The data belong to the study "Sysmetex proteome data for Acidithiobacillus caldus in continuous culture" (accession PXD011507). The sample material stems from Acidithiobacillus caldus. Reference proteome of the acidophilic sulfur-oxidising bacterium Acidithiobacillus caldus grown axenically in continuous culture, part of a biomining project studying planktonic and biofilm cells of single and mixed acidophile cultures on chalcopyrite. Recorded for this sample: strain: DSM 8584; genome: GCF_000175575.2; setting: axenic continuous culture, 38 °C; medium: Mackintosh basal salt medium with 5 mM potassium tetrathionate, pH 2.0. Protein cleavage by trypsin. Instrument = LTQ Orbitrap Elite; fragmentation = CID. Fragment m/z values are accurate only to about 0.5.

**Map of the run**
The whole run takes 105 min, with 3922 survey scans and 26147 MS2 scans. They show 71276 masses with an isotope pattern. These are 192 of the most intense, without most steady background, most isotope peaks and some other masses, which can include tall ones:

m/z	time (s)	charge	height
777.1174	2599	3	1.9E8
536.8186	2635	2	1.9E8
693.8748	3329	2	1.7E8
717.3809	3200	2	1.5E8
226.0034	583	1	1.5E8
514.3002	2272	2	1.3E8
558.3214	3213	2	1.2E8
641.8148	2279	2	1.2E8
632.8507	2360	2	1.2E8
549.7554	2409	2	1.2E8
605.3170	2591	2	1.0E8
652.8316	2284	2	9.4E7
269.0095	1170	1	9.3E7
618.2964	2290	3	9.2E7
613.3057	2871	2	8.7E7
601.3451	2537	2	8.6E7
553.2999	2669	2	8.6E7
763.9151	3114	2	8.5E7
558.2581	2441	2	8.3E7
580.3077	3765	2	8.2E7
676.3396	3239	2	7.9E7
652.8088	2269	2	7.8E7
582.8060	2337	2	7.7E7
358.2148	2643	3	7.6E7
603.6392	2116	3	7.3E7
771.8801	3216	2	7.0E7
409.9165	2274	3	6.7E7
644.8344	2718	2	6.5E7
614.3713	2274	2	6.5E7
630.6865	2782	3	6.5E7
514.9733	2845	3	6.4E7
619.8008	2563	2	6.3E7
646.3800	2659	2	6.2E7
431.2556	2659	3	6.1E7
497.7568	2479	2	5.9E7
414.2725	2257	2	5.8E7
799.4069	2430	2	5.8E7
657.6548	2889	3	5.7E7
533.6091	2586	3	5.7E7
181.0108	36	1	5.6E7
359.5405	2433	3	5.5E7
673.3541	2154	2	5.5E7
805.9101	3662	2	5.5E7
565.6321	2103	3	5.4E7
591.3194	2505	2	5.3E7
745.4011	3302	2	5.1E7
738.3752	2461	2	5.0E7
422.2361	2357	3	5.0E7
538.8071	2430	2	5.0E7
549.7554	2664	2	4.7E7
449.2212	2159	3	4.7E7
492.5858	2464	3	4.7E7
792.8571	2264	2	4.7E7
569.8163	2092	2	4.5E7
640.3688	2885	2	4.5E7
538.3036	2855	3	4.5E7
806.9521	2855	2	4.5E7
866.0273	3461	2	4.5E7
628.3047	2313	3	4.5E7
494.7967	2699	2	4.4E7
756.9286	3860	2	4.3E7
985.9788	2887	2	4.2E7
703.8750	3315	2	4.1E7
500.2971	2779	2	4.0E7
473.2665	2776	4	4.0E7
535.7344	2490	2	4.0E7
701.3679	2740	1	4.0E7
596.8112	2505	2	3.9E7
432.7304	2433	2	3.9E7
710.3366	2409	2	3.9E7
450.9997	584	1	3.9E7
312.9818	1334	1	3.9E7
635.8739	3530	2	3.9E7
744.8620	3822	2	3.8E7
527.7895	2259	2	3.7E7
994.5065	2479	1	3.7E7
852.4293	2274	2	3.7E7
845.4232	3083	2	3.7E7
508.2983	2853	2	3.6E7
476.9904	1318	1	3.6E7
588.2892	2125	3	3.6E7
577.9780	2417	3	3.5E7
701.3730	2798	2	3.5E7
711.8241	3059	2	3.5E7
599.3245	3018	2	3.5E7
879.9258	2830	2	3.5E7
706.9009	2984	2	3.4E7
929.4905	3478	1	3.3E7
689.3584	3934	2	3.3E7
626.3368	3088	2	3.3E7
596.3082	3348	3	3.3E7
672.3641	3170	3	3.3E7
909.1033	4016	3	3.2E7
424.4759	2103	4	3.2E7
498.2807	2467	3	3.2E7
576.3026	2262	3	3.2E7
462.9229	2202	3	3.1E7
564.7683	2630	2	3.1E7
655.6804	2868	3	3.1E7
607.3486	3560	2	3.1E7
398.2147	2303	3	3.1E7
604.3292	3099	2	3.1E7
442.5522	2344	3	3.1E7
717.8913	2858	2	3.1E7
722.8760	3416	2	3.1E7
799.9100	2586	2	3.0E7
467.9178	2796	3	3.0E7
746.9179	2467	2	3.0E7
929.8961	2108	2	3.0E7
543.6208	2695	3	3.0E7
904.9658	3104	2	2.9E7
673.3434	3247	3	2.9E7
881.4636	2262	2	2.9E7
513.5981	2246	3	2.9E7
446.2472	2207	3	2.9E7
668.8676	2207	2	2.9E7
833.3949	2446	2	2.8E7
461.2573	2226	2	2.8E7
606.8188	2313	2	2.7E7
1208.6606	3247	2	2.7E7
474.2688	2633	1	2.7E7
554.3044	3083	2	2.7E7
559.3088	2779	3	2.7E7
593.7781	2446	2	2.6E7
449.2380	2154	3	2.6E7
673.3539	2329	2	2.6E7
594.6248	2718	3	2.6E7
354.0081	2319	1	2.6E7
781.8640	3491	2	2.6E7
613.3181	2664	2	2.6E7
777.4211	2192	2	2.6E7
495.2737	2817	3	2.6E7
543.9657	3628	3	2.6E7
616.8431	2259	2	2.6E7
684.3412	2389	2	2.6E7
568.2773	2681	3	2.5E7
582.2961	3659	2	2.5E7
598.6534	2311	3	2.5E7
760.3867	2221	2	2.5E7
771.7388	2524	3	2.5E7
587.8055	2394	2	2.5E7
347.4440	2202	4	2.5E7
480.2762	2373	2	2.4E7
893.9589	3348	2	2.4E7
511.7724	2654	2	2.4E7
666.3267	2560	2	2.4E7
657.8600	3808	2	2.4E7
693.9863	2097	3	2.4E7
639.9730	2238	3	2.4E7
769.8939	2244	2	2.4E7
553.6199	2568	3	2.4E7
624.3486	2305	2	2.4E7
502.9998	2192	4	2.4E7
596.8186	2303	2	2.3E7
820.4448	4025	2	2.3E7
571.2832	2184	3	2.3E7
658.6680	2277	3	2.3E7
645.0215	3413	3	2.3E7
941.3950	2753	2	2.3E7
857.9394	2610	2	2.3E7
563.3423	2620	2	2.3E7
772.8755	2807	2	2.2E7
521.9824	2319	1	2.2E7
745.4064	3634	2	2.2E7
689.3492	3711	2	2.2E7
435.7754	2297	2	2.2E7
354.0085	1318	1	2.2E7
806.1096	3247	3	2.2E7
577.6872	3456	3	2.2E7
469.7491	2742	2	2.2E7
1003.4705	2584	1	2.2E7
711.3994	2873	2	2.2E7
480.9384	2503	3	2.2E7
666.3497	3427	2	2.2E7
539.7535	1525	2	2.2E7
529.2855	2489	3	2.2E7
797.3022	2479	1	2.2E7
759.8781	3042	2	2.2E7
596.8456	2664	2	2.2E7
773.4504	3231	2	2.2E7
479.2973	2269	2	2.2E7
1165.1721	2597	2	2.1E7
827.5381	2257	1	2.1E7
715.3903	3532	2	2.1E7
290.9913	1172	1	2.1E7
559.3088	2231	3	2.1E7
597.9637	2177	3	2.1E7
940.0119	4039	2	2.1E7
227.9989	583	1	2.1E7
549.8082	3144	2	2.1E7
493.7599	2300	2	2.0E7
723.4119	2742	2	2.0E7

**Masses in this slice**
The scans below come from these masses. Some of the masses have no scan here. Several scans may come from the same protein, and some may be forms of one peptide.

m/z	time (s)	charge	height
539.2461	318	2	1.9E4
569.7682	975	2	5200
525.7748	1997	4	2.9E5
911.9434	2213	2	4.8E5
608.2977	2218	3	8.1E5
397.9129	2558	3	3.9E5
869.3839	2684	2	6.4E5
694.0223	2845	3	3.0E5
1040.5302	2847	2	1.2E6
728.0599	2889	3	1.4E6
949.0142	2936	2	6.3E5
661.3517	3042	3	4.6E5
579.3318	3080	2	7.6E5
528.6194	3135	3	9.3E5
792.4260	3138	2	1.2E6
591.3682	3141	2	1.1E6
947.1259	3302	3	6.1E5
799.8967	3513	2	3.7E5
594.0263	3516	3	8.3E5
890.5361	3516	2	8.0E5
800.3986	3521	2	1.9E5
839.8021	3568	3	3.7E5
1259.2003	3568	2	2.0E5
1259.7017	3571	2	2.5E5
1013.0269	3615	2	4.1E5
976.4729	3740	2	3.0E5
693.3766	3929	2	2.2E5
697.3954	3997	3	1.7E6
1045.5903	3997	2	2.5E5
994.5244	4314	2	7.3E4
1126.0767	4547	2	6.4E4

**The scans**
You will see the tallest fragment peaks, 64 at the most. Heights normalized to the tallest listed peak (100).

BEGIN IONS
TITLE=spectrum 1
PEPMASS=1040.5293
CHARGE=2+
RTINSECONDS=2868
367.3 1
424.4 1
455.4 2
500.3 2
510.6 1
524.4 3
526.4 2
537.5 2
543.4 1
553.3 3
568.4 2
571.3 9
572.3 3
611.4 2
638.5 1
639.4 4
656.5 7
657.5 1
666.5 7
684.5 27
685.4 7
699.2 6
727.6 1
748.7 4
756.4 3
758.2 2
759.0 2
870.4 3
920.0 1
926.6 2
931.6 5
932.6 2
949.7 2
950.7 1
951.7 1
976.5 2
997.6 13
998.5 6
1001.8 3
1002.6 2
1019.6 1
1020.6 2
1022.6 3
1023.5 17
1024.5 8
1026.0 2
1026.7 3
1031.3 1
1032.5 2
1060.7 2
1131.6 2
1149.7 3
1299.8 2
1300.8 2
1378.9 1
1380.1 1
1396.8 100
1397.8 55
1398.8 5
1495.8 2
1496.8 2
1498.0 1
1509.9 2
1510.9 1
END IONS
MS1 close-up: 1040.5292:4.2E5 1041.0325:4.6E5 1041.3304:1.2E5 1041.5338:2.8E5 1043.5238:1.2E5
Assignment: ALGEEAIPPAAEPVSGDVETK
Confidence: strong, 90%
Other possibilities: nothing close
Assigned peaks: 1396.8 is y14, 1397.8 is y14 isotope, 684.5 is b7, 571.3 is b6, 685.4 is b7 isotope, 666.5 is b7-H2O, 656.5 is a7, 699.2 is y14++, 572.3 is b6 isotope, 553.3 is b6-H2O, 1149.7 is b12, 949.7 is b10, 950.7 is b10 isotope

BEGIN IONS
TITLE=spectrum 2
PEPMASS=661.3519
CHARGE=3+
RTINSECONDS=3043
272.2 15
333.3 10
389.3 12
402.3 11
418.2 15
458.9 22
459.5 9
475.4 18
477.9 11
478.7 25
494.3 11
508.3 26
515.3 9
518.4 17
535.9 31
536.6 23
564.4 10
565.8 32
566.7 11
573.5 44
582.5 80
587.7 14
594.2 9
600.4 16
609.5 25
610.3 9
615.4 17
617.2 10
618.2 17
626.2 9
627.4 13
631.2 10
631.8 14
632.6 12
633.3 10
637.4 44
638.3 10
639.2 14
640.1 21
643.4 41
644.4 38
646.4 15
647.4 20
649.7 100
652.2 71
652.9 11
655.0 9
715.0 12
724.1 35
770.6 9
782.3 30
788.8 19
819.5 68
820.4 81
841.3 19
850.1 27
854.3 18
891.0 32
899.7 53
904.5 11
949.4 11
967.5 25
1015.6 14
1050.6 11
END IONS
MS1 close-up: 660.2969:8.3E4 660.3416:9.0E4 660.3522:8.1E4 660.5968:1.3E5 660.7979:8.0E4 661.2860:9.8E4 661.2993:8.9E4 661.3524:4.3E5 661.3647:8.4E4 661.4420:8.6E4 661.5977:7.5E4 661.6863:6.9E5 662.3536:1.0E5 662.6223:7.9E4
Assignment: ALVSRYEPVDSQTFLTR
Confidence: very strong, 99%
Other possibilities: nothing close
Assigned peaks: 582.5 is y10++, 819.5 is b7, 899.7 is y15++, 637.4 is y5, 724.1 is b13++, 565.8 is b10++, 850.1 is y14++, 508.3 is b9++, 609.5 is b11++, 967.5 is y8, 458.9 is b8++, 854.3 is b15++, 1015.6 is b9, 389.3 is y3, 904.5 is b16++, 638.3 is y5 isotope

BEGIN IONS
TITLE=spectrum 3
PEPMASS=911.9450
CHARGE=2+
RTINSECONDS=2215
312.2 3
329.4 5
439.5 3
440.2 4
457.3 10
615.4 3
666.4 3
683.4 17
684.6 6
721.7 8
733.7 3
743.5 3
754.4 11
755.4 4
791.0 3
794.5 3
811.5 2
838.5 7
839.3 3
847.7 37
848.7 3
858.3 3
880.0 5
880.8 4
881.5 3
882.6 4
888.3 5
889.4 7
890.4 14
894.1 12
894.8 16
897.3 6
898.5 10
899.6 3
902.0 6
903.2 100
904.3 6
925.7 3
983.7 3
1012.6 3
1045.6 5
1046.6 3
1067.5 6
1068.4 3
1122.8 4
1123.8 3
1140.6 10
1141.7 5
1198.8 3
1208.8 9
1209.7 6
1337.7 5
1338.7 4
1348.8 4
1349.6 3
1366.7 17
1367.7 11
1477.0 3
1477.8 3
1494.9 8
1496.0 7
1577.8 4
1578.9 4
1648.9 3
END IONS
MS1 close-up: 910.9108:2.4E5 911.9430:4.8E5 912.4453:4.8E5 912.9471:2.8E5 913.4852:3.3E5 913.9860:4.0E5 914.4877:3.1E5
Assignment: EISREYFSQPEQPGR
Confidence: very strong, 99%
Other possibilities: nothing close
Assigned peaks: 903.2 is parent-H2O++, 847.7 is y14++, 1366.7 is b11, 683.4 is y6, 1367.7 is b11 isotope, 457.3 is y4, 898.5 is y8, 1140.6 is b9, 1208.8 is y10, 1141.7 is b9 isotope, 329.4 is y3, 1045.6 is y9, 1337.7 is y11, 1348.8 is b11-H2O, 440.2 is y4-NH3, 1012.6 is b8, 794.5 is y7-NH3, 1046.6 is y9 isotope, 899.6 is y8 isotope, 791.0 is y13++, 666.4 is y6-NH3, 615.4 is b5, 1648.9 is b14, 811.5 is y7

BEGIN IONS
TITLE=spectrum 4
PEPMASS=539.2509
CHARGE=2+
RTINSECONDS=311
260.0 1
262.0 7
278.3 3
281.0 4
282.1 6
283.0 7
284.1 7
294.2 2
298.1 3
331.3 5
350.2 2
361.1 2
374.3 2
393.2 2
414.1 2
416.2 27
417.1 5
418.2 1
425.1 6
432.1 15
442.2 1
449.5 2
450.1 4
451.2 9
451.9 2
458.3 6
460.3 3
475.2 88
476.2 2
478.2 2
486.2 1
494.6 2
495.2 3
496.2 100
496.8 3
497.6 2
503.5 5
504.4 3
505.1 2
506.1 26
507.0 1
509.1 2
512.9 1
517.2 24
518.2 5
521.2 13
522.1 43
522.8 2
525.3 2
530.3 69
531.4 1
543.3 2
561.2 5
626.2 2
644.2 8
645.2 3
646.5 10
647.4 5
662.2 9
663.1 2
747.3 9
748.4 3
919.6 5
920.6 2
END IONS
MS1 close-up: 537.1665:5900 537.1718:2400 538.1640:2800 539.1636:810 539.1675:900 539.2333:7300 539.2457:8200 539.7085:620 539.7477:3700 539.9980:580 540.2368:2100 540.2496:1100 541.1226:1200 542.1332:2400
Assignment: ASGDTETPSGR
Confidence: strong, 90%
Other possibilities: nothing close
Assigned peaks: 530.3 is parent-H2O++, 416.2 is y4, 517.2 is y5, 432.1 is b5, 646.5 is y6, 662.2 is b7, 451.2 is y9-H2O++, 747.3 is y7, 644.2 is b7-H2O, 561.2 is b6, 518.2 is y5 isotope, 417.1 is y4 isotope, 647.4 is y6 isotope, 748.4 is y7 isotope, 460.3 is y9++, 645.2 is b7-H2O isotope, 663.1 is b7 isotope, 414.1 is b5-H2O

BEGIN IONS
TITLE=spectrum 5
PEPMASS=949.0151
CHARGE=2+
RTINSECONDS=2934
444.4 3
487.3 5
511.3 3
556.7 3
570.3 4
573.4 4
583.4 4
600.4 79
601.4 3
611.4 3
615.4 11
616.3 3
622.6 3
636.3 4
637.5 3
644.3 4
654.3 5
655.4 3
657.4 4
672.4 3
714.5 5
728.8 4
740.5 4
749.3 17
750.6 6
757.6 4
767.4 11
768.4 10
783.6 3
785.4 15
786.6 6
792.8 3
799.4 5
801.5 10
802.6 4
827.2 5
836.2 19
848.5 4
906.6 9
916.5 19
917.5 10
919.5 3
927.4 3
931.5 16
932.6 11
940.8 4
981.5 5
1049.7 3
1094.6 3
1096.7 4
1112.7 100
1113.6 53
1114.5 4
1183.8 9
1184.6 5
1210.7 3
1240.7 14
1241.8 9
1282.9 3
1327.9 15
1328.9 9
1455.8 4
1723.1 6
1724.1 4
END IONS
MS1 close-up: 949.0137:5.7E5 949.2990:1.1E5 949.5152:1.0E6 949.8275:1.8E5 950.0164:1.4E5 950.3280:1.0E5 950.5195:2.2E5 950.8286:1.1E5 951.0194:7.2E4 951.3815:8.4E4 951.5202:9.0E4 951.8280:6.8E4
Assignment: LLSQQSGAPVDSVQQALR
Confidence: very strong, 99%
Other possibilities: nothing close
Assigned peaks: 1112.7 is y10, 1113.6 is y10 isotope, 916.5 is y8, 836.2 is y16++, 1327.9 is y13, 785.4 is b8, 1240.7 is y12, 767.4 is b8-H2O, 615.4 is y5, 917.5 is y8 isotope, 801.5 is y7, 1241.8 is y12 isotope, 1183.8 is y11, 1328.9 is y13 isotope, 786.6 is b8 isotope, 1723.1 is b17, 981.5 is b10, 1184.6 is y11 isotope, 487.3 is y4, 1724.1 is b17 isotope, 1455.8 is y14, 570.3 is b5, 802.6 is y7 isotope, 757.6 is a8, 657.4 is b6, 1096.7 is b11, 1094.6 is y10-H2O, 616.3 is y5 isotope

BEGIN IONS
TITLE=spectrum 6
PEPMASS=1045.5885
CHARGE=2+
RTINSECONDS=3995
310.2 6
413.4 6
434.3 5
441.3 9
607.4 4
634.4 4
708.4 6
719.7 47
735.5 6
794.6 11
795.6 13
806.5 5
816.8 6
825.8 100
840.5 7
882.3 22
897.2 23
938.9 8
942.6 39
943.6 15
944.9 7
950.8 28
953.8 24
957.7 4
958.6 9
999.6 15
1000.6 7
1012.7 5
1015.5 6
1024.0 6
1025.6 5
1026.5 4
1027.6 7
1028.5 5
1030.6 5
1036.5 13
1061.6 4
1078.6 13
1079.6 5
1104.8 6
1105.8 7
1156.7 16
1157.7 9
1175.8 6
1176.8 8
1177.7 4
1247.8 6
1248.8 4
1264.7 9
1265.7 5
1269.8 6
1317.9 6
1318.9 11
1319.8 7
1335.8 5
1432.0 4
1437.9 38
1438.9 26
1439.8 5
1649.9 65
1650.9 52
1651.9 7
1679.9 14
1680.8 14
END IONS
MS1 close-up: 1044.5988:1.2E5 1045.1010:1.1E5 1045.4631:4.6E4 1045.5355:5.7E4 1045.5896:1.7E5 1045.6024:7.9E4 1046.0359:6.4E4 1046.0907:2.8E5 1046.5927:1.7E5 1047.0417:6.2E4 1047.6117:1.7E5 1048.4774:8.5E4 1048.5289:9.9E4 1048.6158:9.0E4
Assignment: ITIIPDPALLTPHYEIQR
Confidence: very strong, 99%
Other possibilities: nothing close
Assigned peaks: 825.8 is y14++, 1649.9 is y14, 1650.9 is y14 isotope, 719.7 is y12++, 942.6 is y7, 1437.9 is y12, 1438.9 is y12 isotope, 882.3 is y15++, 1156.7 is y9, 943.6 is y7 isotope, 1036.5 is parent-H2O++, 1157.7 is y9 isotope, 441.3 is b4, 958.6 is b17++, 708.4 is y5, 310.2 is b3-H2O, 413.4 is a4, 1269.8 is y10, 1025.6 is y8-H2O

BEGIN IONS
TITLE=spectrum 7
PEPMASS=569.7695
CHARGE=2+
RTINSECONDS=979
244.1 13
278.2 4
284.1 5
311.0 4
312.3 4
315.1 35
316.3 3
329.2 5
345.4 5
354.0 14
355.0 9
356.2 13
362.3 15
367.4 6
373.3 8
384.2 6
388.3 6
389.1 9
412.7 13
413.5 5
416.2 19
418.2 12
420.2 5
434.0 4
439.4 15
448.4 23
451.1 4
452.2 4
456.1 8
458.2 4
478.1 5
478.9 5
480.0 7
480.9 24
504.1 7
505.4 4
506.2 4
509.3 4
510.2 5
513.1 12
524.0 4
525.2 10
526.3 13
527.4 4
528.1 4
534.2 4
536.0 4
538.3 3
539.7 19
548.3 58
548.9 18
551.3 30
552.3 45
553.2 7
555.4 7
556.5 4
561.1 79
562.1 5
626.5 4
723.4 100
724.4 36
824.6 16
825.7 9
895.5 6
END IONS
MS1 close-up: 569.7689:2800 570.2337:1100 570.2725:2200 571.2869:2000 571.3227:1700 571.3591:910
Assignment: [+43.0058]-AEATPAHNER
Confidence: weak, 60%
Other possibilities: something unlisted (weak, 40%)
Assigned peaks: 723.4 is y6, 561.1 is parent-H2O++, 724.4 is y6 isotope, 315.1 is b3, 448.4 is y8++, 416.2 is b4, 824.6 is y7, 439.4 is y8-H2O++, 362.3 is y6++, 244.1 is b2, 412.7 is y7++, 513.1 is y9++ or b5, 418.2 is y3, 825.7 is y7 isotope, 555.4 is y4, 388.3 is a4, 895.5 is y8, 538.3 is y4-NH3

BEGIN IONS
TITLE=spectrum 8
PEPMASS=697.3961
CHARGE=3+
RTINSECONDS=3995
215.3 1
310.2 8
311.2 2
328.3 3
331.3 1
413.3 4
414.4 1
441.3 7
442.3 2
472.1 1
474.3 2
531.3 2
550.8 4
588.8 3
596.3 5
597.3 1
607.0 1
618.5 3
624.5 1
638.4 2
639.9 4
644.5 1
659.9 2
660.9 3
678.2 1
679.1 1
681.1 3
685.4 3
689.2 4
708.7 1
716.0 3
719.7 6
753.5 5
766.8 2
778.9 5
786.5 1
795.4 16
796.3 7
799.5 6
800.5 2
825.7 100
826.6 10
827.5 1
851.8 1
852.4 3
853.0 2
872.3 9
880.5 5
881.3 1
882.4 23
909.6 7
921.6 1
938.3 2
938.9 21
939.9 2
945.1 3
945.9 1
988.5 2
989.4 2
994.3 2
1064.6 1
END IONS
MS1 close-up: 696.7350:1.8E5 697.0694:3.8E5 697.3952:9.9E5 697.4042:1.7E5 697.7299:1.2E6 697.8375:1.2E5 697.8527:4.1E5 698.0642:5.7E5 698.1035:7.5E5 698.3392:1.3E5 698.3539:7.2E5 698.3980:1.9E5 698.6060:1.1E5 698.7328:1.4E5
Same neutral mass as scan 6, at another charge and at about the same time. Shared peaks include scan 6's b4, y12++, y14++ and y15++.
Assignment: ITIIPDPALLTPHYEIQR
Confidence: strong, 90%
Other possibilities: nothing close
Assigned peaks: 825.7 is y14++, 882.4 is y15++, 938.9 is y16++, 310.2 is b3-H2O, 441.3 is b4, 719.7 is y12++, 413.3 is a4, 328.3 is b3, 442.3 is b4 isotope

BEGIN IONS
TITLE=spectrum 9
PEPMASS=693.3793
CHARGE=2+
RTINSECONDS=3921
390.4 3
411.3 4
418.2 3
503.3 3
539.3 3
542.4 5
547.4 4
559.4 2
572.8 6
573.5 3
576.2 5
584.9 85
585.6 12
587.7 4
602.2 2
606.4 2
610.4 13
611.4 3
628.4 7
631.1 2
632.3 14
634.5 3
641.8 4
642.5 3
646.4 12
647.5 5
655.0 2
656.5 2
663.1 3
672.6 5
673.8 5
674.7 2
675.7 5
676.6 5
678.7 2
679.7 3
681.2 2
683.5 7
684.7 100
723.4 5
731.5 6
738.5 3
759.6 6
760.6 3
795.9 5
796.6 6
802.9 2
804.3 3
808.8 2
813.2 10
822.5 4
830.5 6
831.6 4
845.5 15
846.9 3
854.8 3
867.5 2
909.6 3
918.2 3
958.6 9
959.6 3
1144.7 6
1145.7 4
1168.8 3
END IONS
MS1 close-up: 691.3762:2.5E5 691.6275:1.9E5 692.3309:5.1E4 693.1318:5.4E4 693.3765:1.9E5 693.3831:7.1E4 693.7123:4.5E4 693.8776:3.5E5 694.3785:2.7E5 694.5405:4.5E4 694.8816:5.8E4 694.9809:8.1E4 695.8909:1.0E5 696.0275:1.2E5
Assignment: QIWQAIVEAAEK
Confidence: very strong, 99%
Other possibilities: nothing close
Assigned peaks: 684.7 is parent-H2O++, 610.4 is b5-NH3, 646.4 is y6, 958.6 is y9, 628.4 is y6-H2O, 1144.7 is y10, 759.6 is y7, 830.5 is y8, 723.4 is b6-NH3, 647.5 is y6 isotope, 547.4 is y5, 1145.7 is y10 isotope, 411.3 is b3-NH3, 822.5 is b7-NH3, 831.6 is y8 isotope, 611.4 is b5-NH3 isotope, 539.3 is b4-NH3, 760.6 is y7 isotope, 959.6 is y9 isotope, 418.2 is y4

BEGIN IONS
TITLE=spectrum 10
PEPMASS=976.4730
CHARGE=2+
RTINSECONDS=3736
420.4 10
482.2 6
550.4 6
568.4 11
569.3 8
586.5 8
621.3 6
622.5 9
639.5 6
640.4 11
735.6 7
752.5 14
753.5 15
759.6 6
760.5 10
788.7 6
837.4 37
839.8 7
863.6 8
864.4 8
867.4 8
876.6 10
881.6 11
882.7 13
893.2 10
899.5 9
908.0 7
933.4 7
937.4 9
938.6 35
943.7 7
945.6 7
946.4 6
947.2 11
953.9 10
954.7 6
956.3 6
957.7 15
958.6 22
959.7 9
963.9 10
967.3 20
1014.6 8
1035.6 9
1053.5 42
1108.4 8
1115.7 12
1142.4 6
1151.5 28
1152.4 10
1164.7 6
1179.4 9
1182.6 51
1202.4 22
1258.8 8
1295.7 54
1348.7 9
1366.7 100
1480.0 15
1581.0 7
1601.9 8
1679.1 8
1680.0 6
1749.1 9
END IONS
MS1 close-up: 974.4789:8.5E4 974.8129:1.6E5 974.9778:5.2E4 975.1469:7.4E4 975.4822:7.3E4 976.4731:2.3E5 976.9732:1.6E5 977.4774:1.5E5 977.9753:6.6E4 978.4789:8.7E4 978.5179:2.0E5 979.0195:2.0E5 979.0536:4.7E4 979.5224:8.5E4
Assignment: SLGNTIALEDTPEEMFGK
Confidence: very strong, 99%
Other possibilities: nothing close
Assigned peaks: 1366.7 is y12, 1295.7 is y11, 1182.6 is y10, 1053.5 is y9, 837.4 is y7, 938.6 is y8, 753.5 is b8-NH3, 1480.0 is y13, 752.5 is b8-H2O, 1115.7 is b11, 640.4 is b7-NH3, 568.4 is b6-H2O, 881.6 is b9-H2O, 876.6 is y16++, 1348.7 is y12-H2O, 1035.6 is y9-H2O, 899.5 is b9, 586.5 is b6, 1014.6 is b10, 1601.9 is b15, 1581.0 is y14, 1164.7 is y10-H2O, 482.2 is y4, 639.5 is b7-H2O

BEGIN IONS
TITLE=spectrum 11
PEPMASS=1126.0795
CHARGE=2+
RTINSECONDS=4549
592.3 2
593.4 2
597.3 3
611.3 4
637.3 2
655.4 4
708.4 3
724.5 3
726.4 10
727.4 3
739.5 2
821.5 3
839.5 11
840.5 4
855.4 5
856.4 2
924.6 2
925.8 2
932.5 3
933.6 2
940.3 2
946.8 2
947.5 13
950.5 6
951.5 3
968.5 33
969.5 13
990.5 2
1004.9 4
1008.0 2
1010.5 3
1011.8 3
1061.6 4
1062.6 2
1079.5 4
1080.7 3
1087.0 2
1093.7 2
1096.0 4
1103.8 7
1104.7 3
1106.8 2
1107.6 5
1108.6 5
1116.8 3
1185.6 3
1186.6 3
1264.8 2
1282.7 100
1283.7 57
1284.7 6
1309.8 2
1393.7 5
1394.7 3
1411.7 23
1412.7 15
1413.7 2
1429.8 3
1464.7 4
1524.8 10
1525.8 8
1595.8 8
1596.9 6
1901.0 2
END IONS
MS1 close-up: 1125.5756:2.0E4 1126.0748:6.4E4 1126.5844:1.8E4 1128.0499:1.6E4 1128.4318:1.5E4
Assignment: IEDPSLALEPGPEYFLQFGK via the M+1 peak
Confidence: very strong, 99%
Other possibilities: nothing close
Assigned peaks: 1282.7 is y11, 1283.7 is y11 isotope, 968.5 is b9, 1411.7 is y12, 1412.7 is y12 isotope, 969.5 is b9 isotope, 947.5 is y17++, 839.5 is b8, 726.4 is b7, 1524.8 is y13, 1525.8 is y13 isotope, 1595.8 is y14, 1596.9 is y14 isotope, 950.5 is b9-H2O, 1393.7 is y12-H2O, 840.5 is b8 isotope, 655.4 is b6, 727.4 is b7 isotope, 1185.6 is y10, 708.4 is b7-H2O, 1186.6 is y10 isotope, 821.5 is b8-H2O, 592.3 is y5, 739.5 is y6, 637.3 is b6-H2O

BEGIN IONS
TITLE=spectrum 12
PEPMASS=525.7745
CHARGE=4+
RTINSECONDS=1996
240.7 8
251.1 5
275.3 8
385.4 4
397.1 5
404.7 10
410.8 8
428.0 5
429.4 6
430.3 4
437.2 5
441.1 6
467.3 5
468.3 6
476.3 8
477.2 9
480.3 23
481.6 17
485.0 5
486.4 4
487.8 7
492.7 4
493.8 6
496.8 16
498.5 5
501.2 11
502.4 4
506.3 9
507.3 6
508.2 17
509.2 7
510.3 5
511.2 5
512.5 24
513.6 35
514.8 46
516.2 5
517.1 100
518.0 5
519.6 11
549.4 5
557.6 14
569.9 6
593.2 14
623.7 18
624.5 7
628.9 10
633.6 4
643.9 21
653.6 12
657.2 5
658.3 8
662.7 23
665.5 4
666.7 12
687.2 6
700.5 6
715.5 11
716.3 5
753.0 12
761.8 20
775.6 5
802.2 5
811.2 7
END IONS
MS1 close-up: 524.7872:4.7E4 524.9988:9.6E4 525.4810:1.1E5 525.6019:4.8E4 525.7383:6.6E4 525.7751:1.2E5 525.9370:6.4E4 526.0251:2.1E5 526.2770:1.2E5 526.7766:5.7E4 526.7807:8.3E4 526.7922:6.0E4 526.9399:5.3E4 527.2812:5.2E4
Assignment: EREQQGSTAIGHGVAVPHAR
Confidence: very strong, 98%
Other possibilities: nothing close
Assigned peaks: 480.3 is y4, 761.8 is b15++, 508.2 is b15+++, 593.2 is y12++, 557.6 is y11++, 715.5 is y15++, 501.2 is y10++, 240.7 is y4++

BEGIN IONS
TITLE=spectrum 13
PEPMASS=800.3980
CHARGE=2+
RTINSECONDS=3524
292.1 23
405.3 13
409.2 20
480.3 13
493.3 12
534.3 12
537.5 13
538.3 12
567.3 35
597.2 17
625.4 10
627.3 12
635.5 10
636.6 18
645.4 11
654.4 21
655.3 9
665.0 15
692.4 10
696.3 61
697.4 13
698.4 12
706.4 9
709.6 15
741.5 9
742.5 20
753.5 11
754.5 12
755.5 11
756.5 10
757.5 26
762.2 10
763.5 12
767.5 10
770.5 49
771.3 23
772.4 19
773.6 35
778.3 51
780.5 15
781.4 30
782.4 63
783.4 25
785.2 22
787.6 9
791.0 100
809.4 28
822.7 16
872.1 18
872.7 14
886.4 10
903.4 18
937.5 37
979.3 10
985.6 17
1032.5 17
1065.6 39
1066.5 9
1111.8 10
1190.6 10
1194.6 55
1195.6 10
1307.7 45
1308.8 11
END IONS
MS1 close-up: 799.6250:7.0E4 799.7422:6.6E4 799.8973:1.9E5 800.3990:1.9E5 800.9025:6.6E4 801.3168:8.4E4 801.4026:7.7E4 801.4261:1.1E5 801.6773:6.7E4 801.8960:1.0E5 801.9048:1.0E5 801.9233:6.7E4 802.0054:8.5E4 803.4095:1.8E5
Assignment: YQIEQQIESAFSR via the M+1 peak
Confidence: very strong, 99%
Other possibilities: nothing close
Assigned peaks: 791.0 is parent-H2O++, 696.3 is y6, 1194.6 is y10, 1307.7 is y11, 1065.6 is y9, 937.5 is y8, 567.3 is y5, 809.4 is y7, 292.1 is b2, 654.4 is y11++, 409.2 is y3, 903.4 is b7, 1032.5 is b8, 480.3 is y4, 697.4 is y6 isotope, 405.3 is b3 or y7++, 534.3 is b4, 645.4 is b5-NH3 or y11-H2O++, 1308.8 is y11 isotope, 886.4 is b7-NH3, 1195.6 is y10 isotope, 1190.6 is b10, 1066.5 is y9 isotope

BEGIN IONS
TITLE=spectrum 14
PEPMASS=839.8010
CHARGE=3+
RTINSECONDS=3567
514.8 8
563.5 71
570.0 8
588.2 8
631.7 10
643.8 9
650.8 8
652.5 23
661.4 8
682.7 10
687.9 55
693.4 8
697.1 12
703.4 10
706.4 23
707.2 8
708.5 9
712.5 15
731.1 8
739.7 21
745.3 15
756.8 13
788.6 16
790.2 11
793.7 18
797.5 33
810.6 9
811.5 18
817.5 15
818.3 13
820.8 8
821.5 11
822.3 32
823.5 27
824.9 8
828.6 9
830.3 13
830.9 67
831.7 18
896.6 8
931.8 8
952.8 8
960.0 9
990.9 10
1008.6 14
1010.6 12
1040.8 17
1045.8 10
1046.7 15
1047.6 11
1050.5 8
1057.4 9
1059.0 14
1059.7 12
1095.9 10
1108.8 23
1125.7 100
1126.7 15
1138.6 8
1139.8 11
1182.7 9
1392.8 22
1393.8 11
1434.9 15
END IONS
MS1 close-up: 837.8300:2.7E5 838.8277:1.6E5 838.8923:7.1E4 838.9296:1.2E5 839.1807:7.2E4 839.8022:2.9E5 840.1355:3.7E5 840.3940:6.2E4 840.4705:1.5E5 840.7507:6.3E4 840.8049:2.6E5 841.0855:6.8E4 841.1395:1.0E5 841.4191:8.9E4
Assignment: AQNGAAQAALNPLTAPPPPSVLPPPK
Confidence: strong, 90%
Other possibilities: nothing close
Assigned peaks: 1125.7 is y11, 563.5 is y11++, 687.9 is b15-H2O++, 652.5 is b14-H2O++, 1108.8 is y11-NH3, 1392.8 is b15, 811.5 is y16++, 1040.8 is b22++, 817.5 is y8-NH3, 1126.7 is y11 isotope, 712.5 is b8, 697.1 is b15++ or y14-H2O++, 1010.6 is b11, 1393.8 is b15 isotope, 931.8 is y9, 514.8 is y10++, 661.4 is b14++, 896.6 is b10

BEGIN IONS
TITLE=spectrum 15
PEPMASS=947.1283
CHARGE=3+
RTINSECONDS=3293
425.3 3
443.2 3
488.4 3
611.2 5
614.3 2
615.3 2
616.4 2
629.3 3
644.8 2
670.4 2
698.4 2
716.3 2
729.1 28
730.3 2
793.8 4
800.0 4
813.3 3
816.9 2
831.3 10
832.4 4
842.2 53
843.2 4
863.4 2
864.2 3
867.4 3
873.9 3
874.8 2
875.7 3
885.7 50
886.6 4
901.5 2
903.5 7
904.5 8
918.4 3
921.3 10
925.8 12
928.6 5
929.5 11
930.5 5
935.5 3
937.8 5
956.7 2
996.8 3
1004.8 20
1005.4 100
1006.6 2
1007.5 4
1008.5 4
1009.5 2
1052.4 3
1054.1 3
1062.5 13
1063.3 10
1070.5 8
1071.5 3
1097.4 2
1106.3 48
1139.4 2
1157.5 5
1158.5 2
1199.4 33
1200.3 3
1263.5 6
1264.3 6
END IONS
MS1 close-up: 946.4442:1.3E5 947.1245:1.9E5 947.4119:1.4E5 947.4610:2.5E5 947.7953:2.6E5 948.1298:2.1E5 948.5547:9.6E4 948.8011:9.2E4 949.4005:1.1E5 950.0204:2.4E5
Assignment: EALEWSDPAASPEPPADEALRYPATR
Confidence: strong, 90%
Other possibilities: nothing close
Assigned peaks: 1005.4 is y19++, 842.2 is y15++, 885.7 is y16++, 1106.3 is y21++, 1199.4 is y22++, 729.1 is y13++, 1062.5 is y20++, 929.5 is y8-H2O, 921.3 is y17++, 831.3 is b7, 1070.5 is b10, 928.6 is b8, 930.5 is y8-H2O isotope, 1157.5 is b11, 832.4 is b7 isotope, 813.3 is b7-H2O, 1071.5 is b10 isotope, 629.3 is b5, 443.2 is b4, 1158.5 is b11 isotope, 956.7 is y18++, 716.3 is b6

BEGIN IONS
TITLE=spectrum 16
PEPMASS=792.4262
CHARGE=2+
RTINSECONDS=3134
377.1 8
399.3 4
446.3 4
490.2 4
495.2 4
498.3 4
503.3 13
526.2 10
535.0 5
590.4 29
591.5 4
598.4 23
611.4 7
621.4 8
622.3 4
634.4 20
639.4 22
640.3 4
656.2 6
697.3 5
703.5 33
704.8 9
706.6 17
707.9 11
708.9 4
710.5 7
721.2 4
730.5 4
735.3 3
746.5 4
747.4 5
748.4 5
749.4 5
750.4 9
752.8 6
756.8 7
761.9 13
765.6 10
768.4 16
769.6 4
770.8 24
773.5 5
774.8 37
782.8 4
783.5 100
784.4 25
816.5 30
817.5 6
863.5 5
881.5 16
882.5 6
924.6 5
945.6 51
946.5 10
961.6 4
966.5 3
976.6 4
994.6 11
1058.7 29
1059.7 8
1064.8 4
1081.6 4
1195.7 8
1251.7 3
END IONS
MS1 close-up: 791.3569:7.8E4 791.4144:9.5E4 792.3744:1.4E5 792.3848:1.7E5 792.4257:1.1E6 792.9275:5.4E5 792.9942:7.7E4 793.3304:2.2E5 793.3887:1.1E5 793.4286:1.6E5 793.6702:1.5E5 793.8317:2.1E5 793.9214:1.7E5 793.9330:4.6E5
Assignment: ATTDHLEILSGLASR
Confidence: very strong, 99%
Other possibilities: nothing close
Assigned peaks: 783.5 is parent-H2O++, 945.6 is y9, 703.5 is y7, 816.5 is y8, 1058.7 is y10, 590.4 is y6, 598.4 is y11++, 639.4 is b6, 706.6 is y13++, 768.4 is b7, 881.5 is b8, 503.3 is y5, 994.6 is b9, 526.2 is b5, 946.5 is y9 isotope, 750.4 is b7-H2O, 1195.7 is y11, 621.4 is b6-H2O, 1059.7 is y10 isotope, 611.4 is a6, 817.5 is y8 isotope, 882.5 is b8 isotope, 863.5 is b8-H2O, 1081.6 is b10, 769.6 is b7 isotope, 498.3 is a5, 446.3 is y4, 622.3 is b6-H2O isotope, 640.3 is b6 isotope, 976.6 is b9-H2O, 591.5 is y6 isotope, 1251.7 is b12

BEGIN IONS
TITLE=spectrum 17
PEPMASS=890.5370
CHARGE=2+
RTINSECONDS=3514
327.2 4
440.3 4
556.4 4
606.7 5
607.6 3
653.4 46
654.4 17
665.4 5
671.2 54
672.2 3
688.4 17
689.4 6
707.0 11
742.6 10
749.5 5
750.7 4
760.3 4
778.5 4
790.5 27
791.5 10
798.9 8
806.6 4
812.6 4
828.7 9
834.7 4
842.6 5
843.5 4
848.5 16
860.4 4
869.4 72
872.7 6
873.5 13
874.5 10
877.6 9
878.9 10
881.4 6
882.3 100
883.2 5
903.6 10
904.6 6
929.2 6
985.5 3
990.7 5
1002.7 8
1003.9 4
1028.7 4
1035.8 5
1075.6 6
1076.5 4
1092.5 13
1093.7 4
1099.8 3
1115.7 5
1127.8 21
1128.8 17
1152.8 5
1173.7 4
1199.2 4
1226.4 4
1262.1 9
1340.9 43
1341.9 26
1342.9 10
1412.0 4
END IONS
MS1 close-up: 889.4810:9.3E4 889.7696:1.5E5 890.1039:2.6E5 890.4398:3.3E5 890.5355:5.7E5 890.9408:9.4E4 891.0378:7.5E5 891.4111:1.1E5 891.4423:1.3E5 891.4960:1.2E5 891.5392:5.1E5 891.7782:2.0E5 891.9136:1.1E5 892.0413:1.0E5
Assignment: LALAAPGALVLHPGPINR
Confidence: very strong, 99%
Other possibilities: nothing close
Assigned peaks: 671.2 is y13++, 653.4 is y6, 1340.9 is y13, 790.5 is y7, 1341.9 is y13 isotope, 1127.8 is b12, 1128.8 is b12 isotope, 654.4 is y6 isotope, 903.6 is y8, 791.5 is y7 isotope, 877.6 is b10, 798.9 is y16++, 1002.7 is y9, 904.6 is y8 isotope, 665.4 is b8, 990.7 is b11, 1115.7 is y10, 1412.0 is y14, 440.3 is b5, 556.4 is y5, 1003.9 is y9 isotope, 778.5 is b9, 1099.8 is a12

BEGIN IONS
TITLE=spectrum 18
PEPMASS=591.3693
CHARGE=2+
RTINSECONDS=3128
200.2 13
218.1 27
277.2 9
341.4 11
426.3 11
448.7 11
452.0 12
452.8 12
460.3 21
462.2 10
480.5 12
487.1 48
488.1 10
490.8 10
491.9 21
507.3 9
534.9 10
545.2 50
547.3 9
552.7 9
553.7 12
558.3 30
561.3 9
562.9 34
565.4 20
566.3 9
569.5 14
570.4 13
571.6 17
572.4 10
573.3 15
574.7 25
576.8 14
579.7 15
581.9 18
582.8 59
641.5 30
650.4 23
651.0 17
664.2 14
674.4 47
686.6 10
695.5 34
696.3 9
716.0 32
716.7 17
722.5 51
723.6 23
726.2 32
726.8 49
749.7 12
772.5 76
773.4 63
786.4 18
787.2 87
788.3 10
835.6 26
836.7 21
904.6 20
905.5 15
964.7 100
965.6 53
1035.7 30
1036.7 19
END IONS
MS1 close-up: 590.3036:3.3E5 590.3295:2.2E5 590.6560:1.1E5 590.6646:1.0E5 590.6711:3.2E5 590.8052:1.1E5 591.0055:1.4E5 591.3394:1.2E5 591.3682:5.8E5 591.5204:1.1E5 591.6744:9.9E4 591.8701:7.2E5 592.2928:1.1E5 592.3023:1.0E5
Assignment: RLPLLELEAK
Confidence: very strong, 99%
Other possibilities: nothing close
Assigned peaks: 964.7 is b8, 965.6 is b8 isotope, 722.5 is b6, 1035.7 is b9, 218.1 is y2, 835.6 is b7, 723.6 is b6 isotope, 460.3 is y4, 1036.7 is b9 isotope, 200.2 is y2-H2O, 480.5 is b4

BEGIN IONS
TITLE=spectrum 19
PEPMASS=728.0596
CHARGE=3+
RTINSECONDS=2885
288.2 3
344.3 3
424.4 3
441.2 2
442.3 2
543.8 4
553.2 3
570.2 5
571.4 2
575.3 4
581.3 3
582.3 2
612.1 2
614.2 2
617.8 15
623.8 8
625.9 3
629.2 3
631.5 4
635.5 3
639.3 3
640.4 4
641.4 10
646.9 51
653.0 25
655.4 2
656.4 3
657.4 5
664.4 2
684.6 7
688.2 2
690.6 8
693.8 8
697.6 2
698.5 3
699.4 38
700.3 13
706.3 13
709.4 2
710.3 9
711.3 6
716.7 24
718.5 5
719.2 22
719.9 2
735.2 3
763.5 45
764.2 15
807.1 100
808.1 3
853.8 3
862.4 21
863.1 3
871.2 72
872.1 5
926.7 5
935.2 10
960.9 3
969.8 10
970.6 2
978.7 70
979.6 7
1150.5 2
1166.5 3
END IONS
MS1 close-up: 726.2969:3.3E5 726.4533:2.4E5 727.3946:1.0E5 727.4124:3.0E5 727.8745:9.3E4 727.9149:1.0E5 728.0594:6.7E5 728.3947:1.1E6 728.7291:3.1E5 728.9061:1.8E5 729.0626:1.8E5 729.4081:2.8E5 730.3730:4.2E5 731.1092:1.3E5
Relative to scan 5, this peptide measures about 285.14 Da heavier. Shared peaks include scan 5's b5 and b6. Shifted by that mass, divided by the ion's charge: that scan's y16++ to 978.7 (y18++ here).
Assignment: LLSQQSGAPVDSVQQALRER
Confidence: strong, 90%
Other possibilities: nothing close
Assigned peaks: 807.1 is y15++, 871.2 is y16++, 978.7 is y18++, 646.9 is y18-H2O+++, 763.5 is y14++, 699.4 is y12++, 653.0 is y18+++, 617.8 is y17-H2O+++, 706.3 is b14++, 935.2 is y17++, 969.8 is y18-H2O++ or y18-NH3++, 657.4 is b6, 570.2 is b5, 640.4 is b6-NH3, 735.2 is y13++

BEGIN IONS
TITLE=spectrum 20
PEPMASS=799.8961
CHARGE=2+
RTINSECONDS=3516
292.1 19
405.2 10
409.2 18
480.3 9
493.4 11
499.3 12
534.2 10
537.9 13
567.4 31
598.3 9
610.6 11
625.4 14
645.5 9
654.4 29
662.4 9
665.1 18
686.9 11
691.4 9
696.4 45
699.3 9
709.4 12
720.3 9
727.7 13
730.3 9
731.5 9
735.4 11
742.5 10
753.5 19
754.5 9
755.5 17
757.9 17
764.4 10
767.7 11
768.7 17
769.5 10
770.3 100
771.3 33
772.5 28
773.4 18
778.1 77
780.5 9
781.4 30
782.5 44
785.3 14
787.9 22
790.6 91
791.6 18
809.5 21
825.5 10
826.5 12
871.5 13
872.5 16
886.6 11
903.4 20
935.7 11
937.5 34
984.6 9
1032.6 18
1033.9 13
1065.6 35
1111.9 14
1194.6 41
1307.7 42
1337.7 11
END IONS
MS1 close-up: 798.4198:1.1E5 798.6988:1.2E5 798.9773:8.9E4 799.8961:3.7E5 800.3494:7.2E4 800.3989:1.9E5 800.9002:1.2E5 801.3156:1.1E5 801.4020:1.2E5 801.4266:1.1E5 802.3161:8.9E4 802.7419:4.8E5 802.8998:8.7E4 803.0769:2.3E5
Assignment: YQIEQQIESAFSR
Confidence: very strong, 99%
Other possibilities: nothing close
Assigned peaks: 696.4 is y6, 1307.7 is y11, 1194.6 is y10, 1065.6 is y9, 937.5 is y8, 567.4 is y5, 654.4 is y11++, 809.5 is y7, 903.4 is b7, 292.1 is b2, 1032.6 is b8, 409.2 is y3, 886.6 is b7-NH3, 1337.7 is b11, 405.2 is b3, 534.2 is b4, 662.4 is b5, 480.3 is y4

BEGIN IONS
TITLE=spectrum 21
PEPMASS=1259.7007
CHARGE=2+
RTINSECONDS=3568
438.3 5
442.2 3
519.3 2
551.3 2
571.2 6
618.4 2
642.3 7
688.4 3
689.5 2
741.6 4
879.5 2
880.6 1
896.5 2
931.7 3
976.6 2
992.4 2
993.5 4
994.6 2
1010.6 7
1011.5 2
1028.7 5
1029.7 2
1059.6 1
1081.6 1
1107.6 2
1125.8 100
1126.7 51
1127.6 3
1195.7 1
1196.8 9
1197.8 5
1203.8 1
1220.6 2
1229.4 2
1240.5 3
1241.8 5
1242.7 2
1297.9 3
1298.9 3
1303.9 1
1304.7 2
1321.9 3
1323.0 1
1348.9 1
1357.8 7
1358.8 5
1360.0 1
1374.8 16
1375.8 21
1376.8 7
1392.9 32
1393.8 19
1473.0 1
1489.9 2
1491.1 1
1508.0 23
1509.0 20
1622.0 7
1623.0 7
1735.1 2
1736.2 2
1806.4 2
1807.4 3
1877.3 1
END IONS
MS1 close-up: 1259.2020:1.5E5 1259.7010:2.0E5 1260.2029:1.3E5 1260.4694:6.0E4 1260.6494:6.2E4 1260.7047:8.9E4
Assignment: AQNGAAQAALNPLTAPPPPSVLPPPK via the M+1 peak
Confidence: strong, 95%
Other possibilities: nothing close
Assigned peaks: 1125.8 is y11, 1126.7 is y11 isotope, 1392.9 is b15, 1508.0 is y15, 1375.8 is b15-NH3, 1509.0 is y15 isotope, 1393.8 is b15 isotope, 1374.8 is b15-H2O, 1196.8 is y12, 1623.0 is y16 isotope, 1622.0 is y16, 1010.6 is b11, 1376.8 is b15-NH3 isotope, 1028.7 is y10, 1197.8 is y12 isotope, 438.3 is y4, 993.5 is b11-NH3, 1321.9 is b14, 931.7 is y9, 1297.9 is y13, 442.2 is b5, 1298.9 is y13 isotope, 1107.6 is b12, 1011.5 is b11 isotope, 896.5 is b10, 1220.6 is b13, 1735.1 is y17, 879.5 is b10-NH3, 994.6 is b11-NH3 isotope, 1029.7 is y10 isotope, 1736.2 is y17 isotope, 1323.0 is b14 isotope, 880.6 is b10-NH3 isotope

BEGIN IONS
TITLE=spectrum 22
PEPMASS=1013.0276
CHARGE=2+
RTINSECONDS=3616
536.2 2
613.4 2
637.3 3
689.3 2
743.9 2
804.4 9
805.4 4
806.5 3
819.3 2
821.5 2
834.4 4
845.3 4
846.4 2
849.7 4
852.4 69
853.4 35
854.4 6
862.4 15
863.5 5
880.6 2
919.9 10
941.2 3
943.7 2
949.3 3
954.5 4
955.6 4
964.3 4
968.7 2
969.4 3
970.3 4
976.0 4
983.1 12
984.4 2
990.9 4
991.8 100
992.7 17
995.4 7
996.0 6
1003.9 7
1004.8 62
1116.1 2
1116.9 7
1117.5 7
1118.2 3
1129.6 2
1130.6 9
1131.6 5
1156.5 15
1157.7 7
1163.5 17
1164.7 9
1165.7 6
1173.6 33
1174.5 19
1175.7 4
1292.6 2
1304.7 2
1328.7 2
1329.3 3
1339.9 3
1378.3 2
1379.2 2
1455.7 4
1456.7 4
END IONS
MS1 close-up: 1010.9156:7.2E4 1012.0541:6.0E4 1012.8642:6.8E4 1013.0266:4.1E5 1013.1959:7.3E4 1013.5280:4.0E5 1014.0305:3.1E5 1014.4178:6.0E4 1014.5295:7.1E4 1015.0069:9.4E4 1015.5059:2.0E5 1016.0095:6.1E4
Assignment: [+43.0058]-ALVSRYEPVDSQTFLTR
Confidence: strong, 85%
Other possibilities: something unlisted (very weak, 15%)
Assigned peaks: 852.4 is y7, 853.4 is y7 isotope, 1173.6 is b10, 1174.5 is b10 isotope, 1163.5 is y10, 1156.5 is b10-NH3, 862.4 is b7, 1164.7 is y10 isotope, 863.5 is b7 isotope, 845.3 is b7-NH3, 1455.7 is y12, 1456.7 is y12 isotope, 637.3 is y5, 536.2 is y4, 846.4 is b7-NH3 isotope, 1292.6 is y11

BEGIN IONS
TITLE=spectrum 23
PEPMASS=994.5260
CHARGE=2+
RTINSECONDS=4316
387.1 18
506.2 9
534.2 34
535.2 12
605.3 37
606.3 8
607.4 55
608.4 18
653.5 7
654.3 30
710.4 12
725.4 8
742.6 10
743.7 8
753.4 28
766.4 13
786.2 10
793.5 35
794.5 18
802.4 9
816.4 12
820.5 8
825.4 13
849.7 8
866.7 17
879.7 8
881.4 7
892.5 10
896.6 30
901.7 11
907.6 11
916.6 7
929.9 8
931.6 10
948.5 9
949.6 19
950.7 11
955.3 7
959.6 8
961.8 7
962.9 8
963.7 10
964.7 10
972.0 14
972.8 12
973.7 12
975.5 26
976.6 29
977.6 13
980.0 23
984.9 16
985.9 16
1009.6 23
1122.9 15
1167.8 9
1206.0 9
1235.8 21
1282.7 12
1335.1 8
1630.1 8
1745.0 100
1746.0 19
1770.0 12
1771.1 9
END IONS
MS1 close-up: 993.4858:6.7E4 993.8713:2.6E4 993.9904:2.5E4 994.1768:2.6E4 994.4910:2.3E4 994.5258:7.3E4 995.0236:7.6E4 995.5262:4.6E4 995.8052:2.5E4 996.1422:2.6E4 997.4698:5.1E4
Assignment: [-17.0265]-QALDQDVLILADTHLDPK
Confidence: very strong, 99%
Other possibilities: nothing close
Assigned peaks: 1745.0 is b16, 896.6 is y8, 654.3 is b6, 753.4 is b7, 1009.6 is y9, 1235.8 is y11, 1746.0 is b16 isotope, 825.4 is y7, 710.4 is y6, 725.4 is a7 or y13++, 1630.1 is b15

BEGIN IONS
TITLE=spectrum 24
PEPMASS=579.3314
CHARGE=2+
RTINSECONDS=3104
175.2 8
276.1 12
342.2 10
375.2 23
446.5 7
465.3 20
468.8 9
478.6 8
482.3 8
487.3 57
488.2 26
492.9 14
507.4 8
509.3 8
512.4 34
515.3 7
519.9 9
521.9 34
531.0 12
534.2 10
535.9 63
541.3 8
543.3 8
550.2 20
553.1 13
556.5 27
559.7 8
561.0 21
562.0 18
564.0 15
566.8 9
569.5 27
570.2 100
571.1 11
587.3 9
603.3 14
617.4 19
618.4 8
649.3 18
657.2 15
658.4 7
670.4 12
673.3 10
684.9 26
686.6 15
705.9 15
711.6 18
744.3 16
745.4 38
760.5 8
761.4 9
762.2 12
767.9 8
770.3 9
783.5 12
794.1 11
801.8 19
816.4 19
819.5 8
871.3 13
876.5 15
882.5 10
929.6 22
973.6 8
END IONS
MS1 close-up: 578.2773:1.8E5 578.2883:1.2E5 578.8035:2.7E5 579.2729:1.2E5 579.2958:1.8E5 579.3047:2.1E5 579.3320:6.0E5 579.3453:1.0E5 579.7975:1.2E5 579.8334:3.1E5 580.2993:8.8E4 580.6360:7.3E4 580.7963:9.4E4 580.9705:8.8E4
Assignment: LDLAQELVTR
Confidence: very strong, 99%
Other possibilities: nothing close
Assigned peaks: 570.2 is parent-H2O++, 745.4 is y6, 375.2 is y3, 929.6 is y8, 465.3 is y8++, 816.4 is y7, 617.4 is y5, 276.1 is y2, 670.4 is b6, 783.5 is b7, 342.2 is b3, 882.5 is b8, 618.4 is y5 isotope, 541.3 is b5, 175.2 is y1

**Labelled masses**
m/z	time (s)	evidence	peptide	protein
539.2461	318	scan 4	ASGDTETPSGR	rne
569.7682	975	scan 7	[+43.0058]-AEATPAHNER (uncertain)	rne, if the peptide is right
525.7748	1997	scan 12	EREQQGSTAIGHGVAVPHAR	Transcriptional regulator (A0A1E7YZ47)
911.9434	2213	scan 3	EISREYFSQPEQPGR	rne
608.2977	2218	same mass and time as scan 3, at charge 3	EISREYFSQPEQPGR	rne
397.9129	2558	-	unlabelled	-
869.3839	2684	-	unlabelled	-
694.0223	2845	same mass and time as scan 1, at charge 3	ALGEEAIPPAAEPVSGDVETK	rne
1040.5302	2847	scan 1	ALGEEAIPPAAEPVSGDVETK	rne
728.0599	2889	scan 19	LLSQQSGAPVDSVQQALRER	Transcriptional regulator (A0A1E7YZ47)
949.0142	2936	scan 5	LLSQQSGAPVDSVQQALR	Transcriptional regulator (A0A1E7YZ47)
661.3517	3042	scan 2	ALVSRYEPVDSQTFLTR	rne
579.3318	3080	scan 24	LDLAQELVTR	tyrS
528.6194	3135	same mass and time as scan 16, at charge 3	ATTDHLEILSGLASR	Transcriptional regulator (A0A1E7YZ47)
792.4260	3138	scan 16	ATTDHLEILSGLASR	Transcriptional regulator (A0A1E7YZ47)
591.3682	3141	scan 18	RLPLLELEAK	rne
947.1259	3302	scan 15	EALEWSDPAASPEPPADEALRYPATR	rne
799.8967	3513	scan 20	YQIEQQIESAFSR	rne
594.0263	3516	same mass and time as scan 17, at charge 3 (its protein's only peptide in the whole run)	LALAAPGALVLHPGPINR	pyrB (rests on one peptide)
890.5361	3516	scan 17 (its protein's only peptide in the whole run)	LALAAPGALVLHPGPINR	pyrB (rests on one peptide)
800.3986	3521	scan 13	YQIEQQIESAFSR via the M+1 peak	rne
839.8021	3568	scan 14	AQNGAAQAALNPLTAPPPPSVLPPPK	rne
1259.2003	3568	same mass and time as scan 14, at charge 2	AQNGAAQAALNPLTAPPPPSVLPPPK	rne
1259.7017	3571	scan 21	AQNGAAQAALNPLTAPPPPSVLPPPK via the M+1 peak	rne
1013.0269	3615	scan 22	[+43.0058]-ALVSRYEPVDSQTFLTR	rne
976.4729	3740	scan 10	SLGNTIALEDTPEEMFGK	tyrS
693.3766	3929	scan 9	QIWQAIVEAAEK	rne
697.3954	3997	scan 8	ITIIPDPALLTPHYEIQR	rne
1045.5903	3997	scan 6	ITIIPDPALLTPHYEIQR	rne
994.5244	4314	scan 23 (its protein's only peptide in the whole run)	[-17.0265]-QALDQDVLILADTHLDPK	AAA family ATPase (A0A1E7YRG4) (rests on one peptide)
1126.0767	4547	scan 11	IEDPSLALEPGPEYFLQFGK via the M+1 peak	tyrS

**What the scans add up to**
- Scans 1, 2, 3, 4, 6, 8, 9, 13, 14, 15, 18, 20, 21 and 22: 10 peptides of Ribonuclease E (rne, A0A1E7YPE7). These scans cover residues 72-86, 188-199, 267-279, 454-463, 468-485, 514-539, 570-618 and 673-698 of its 803 residues. Scan 7 may belong here too.
- Scans 5, 12, 16 and 19: 4 peptides of Transcriptional regulator (BAE30_03840, A0A1E7YZ47). These scans cover residues 30-67 and 107-121 of its 149 residues.
- Scans 10, 11 and 24: 3 peptides of Tyrosine--tRNA ligase (tyrS, A0A1E7YQ47). These scans cover residues 233-250, 293-302 and 374-393 of its 409 residues.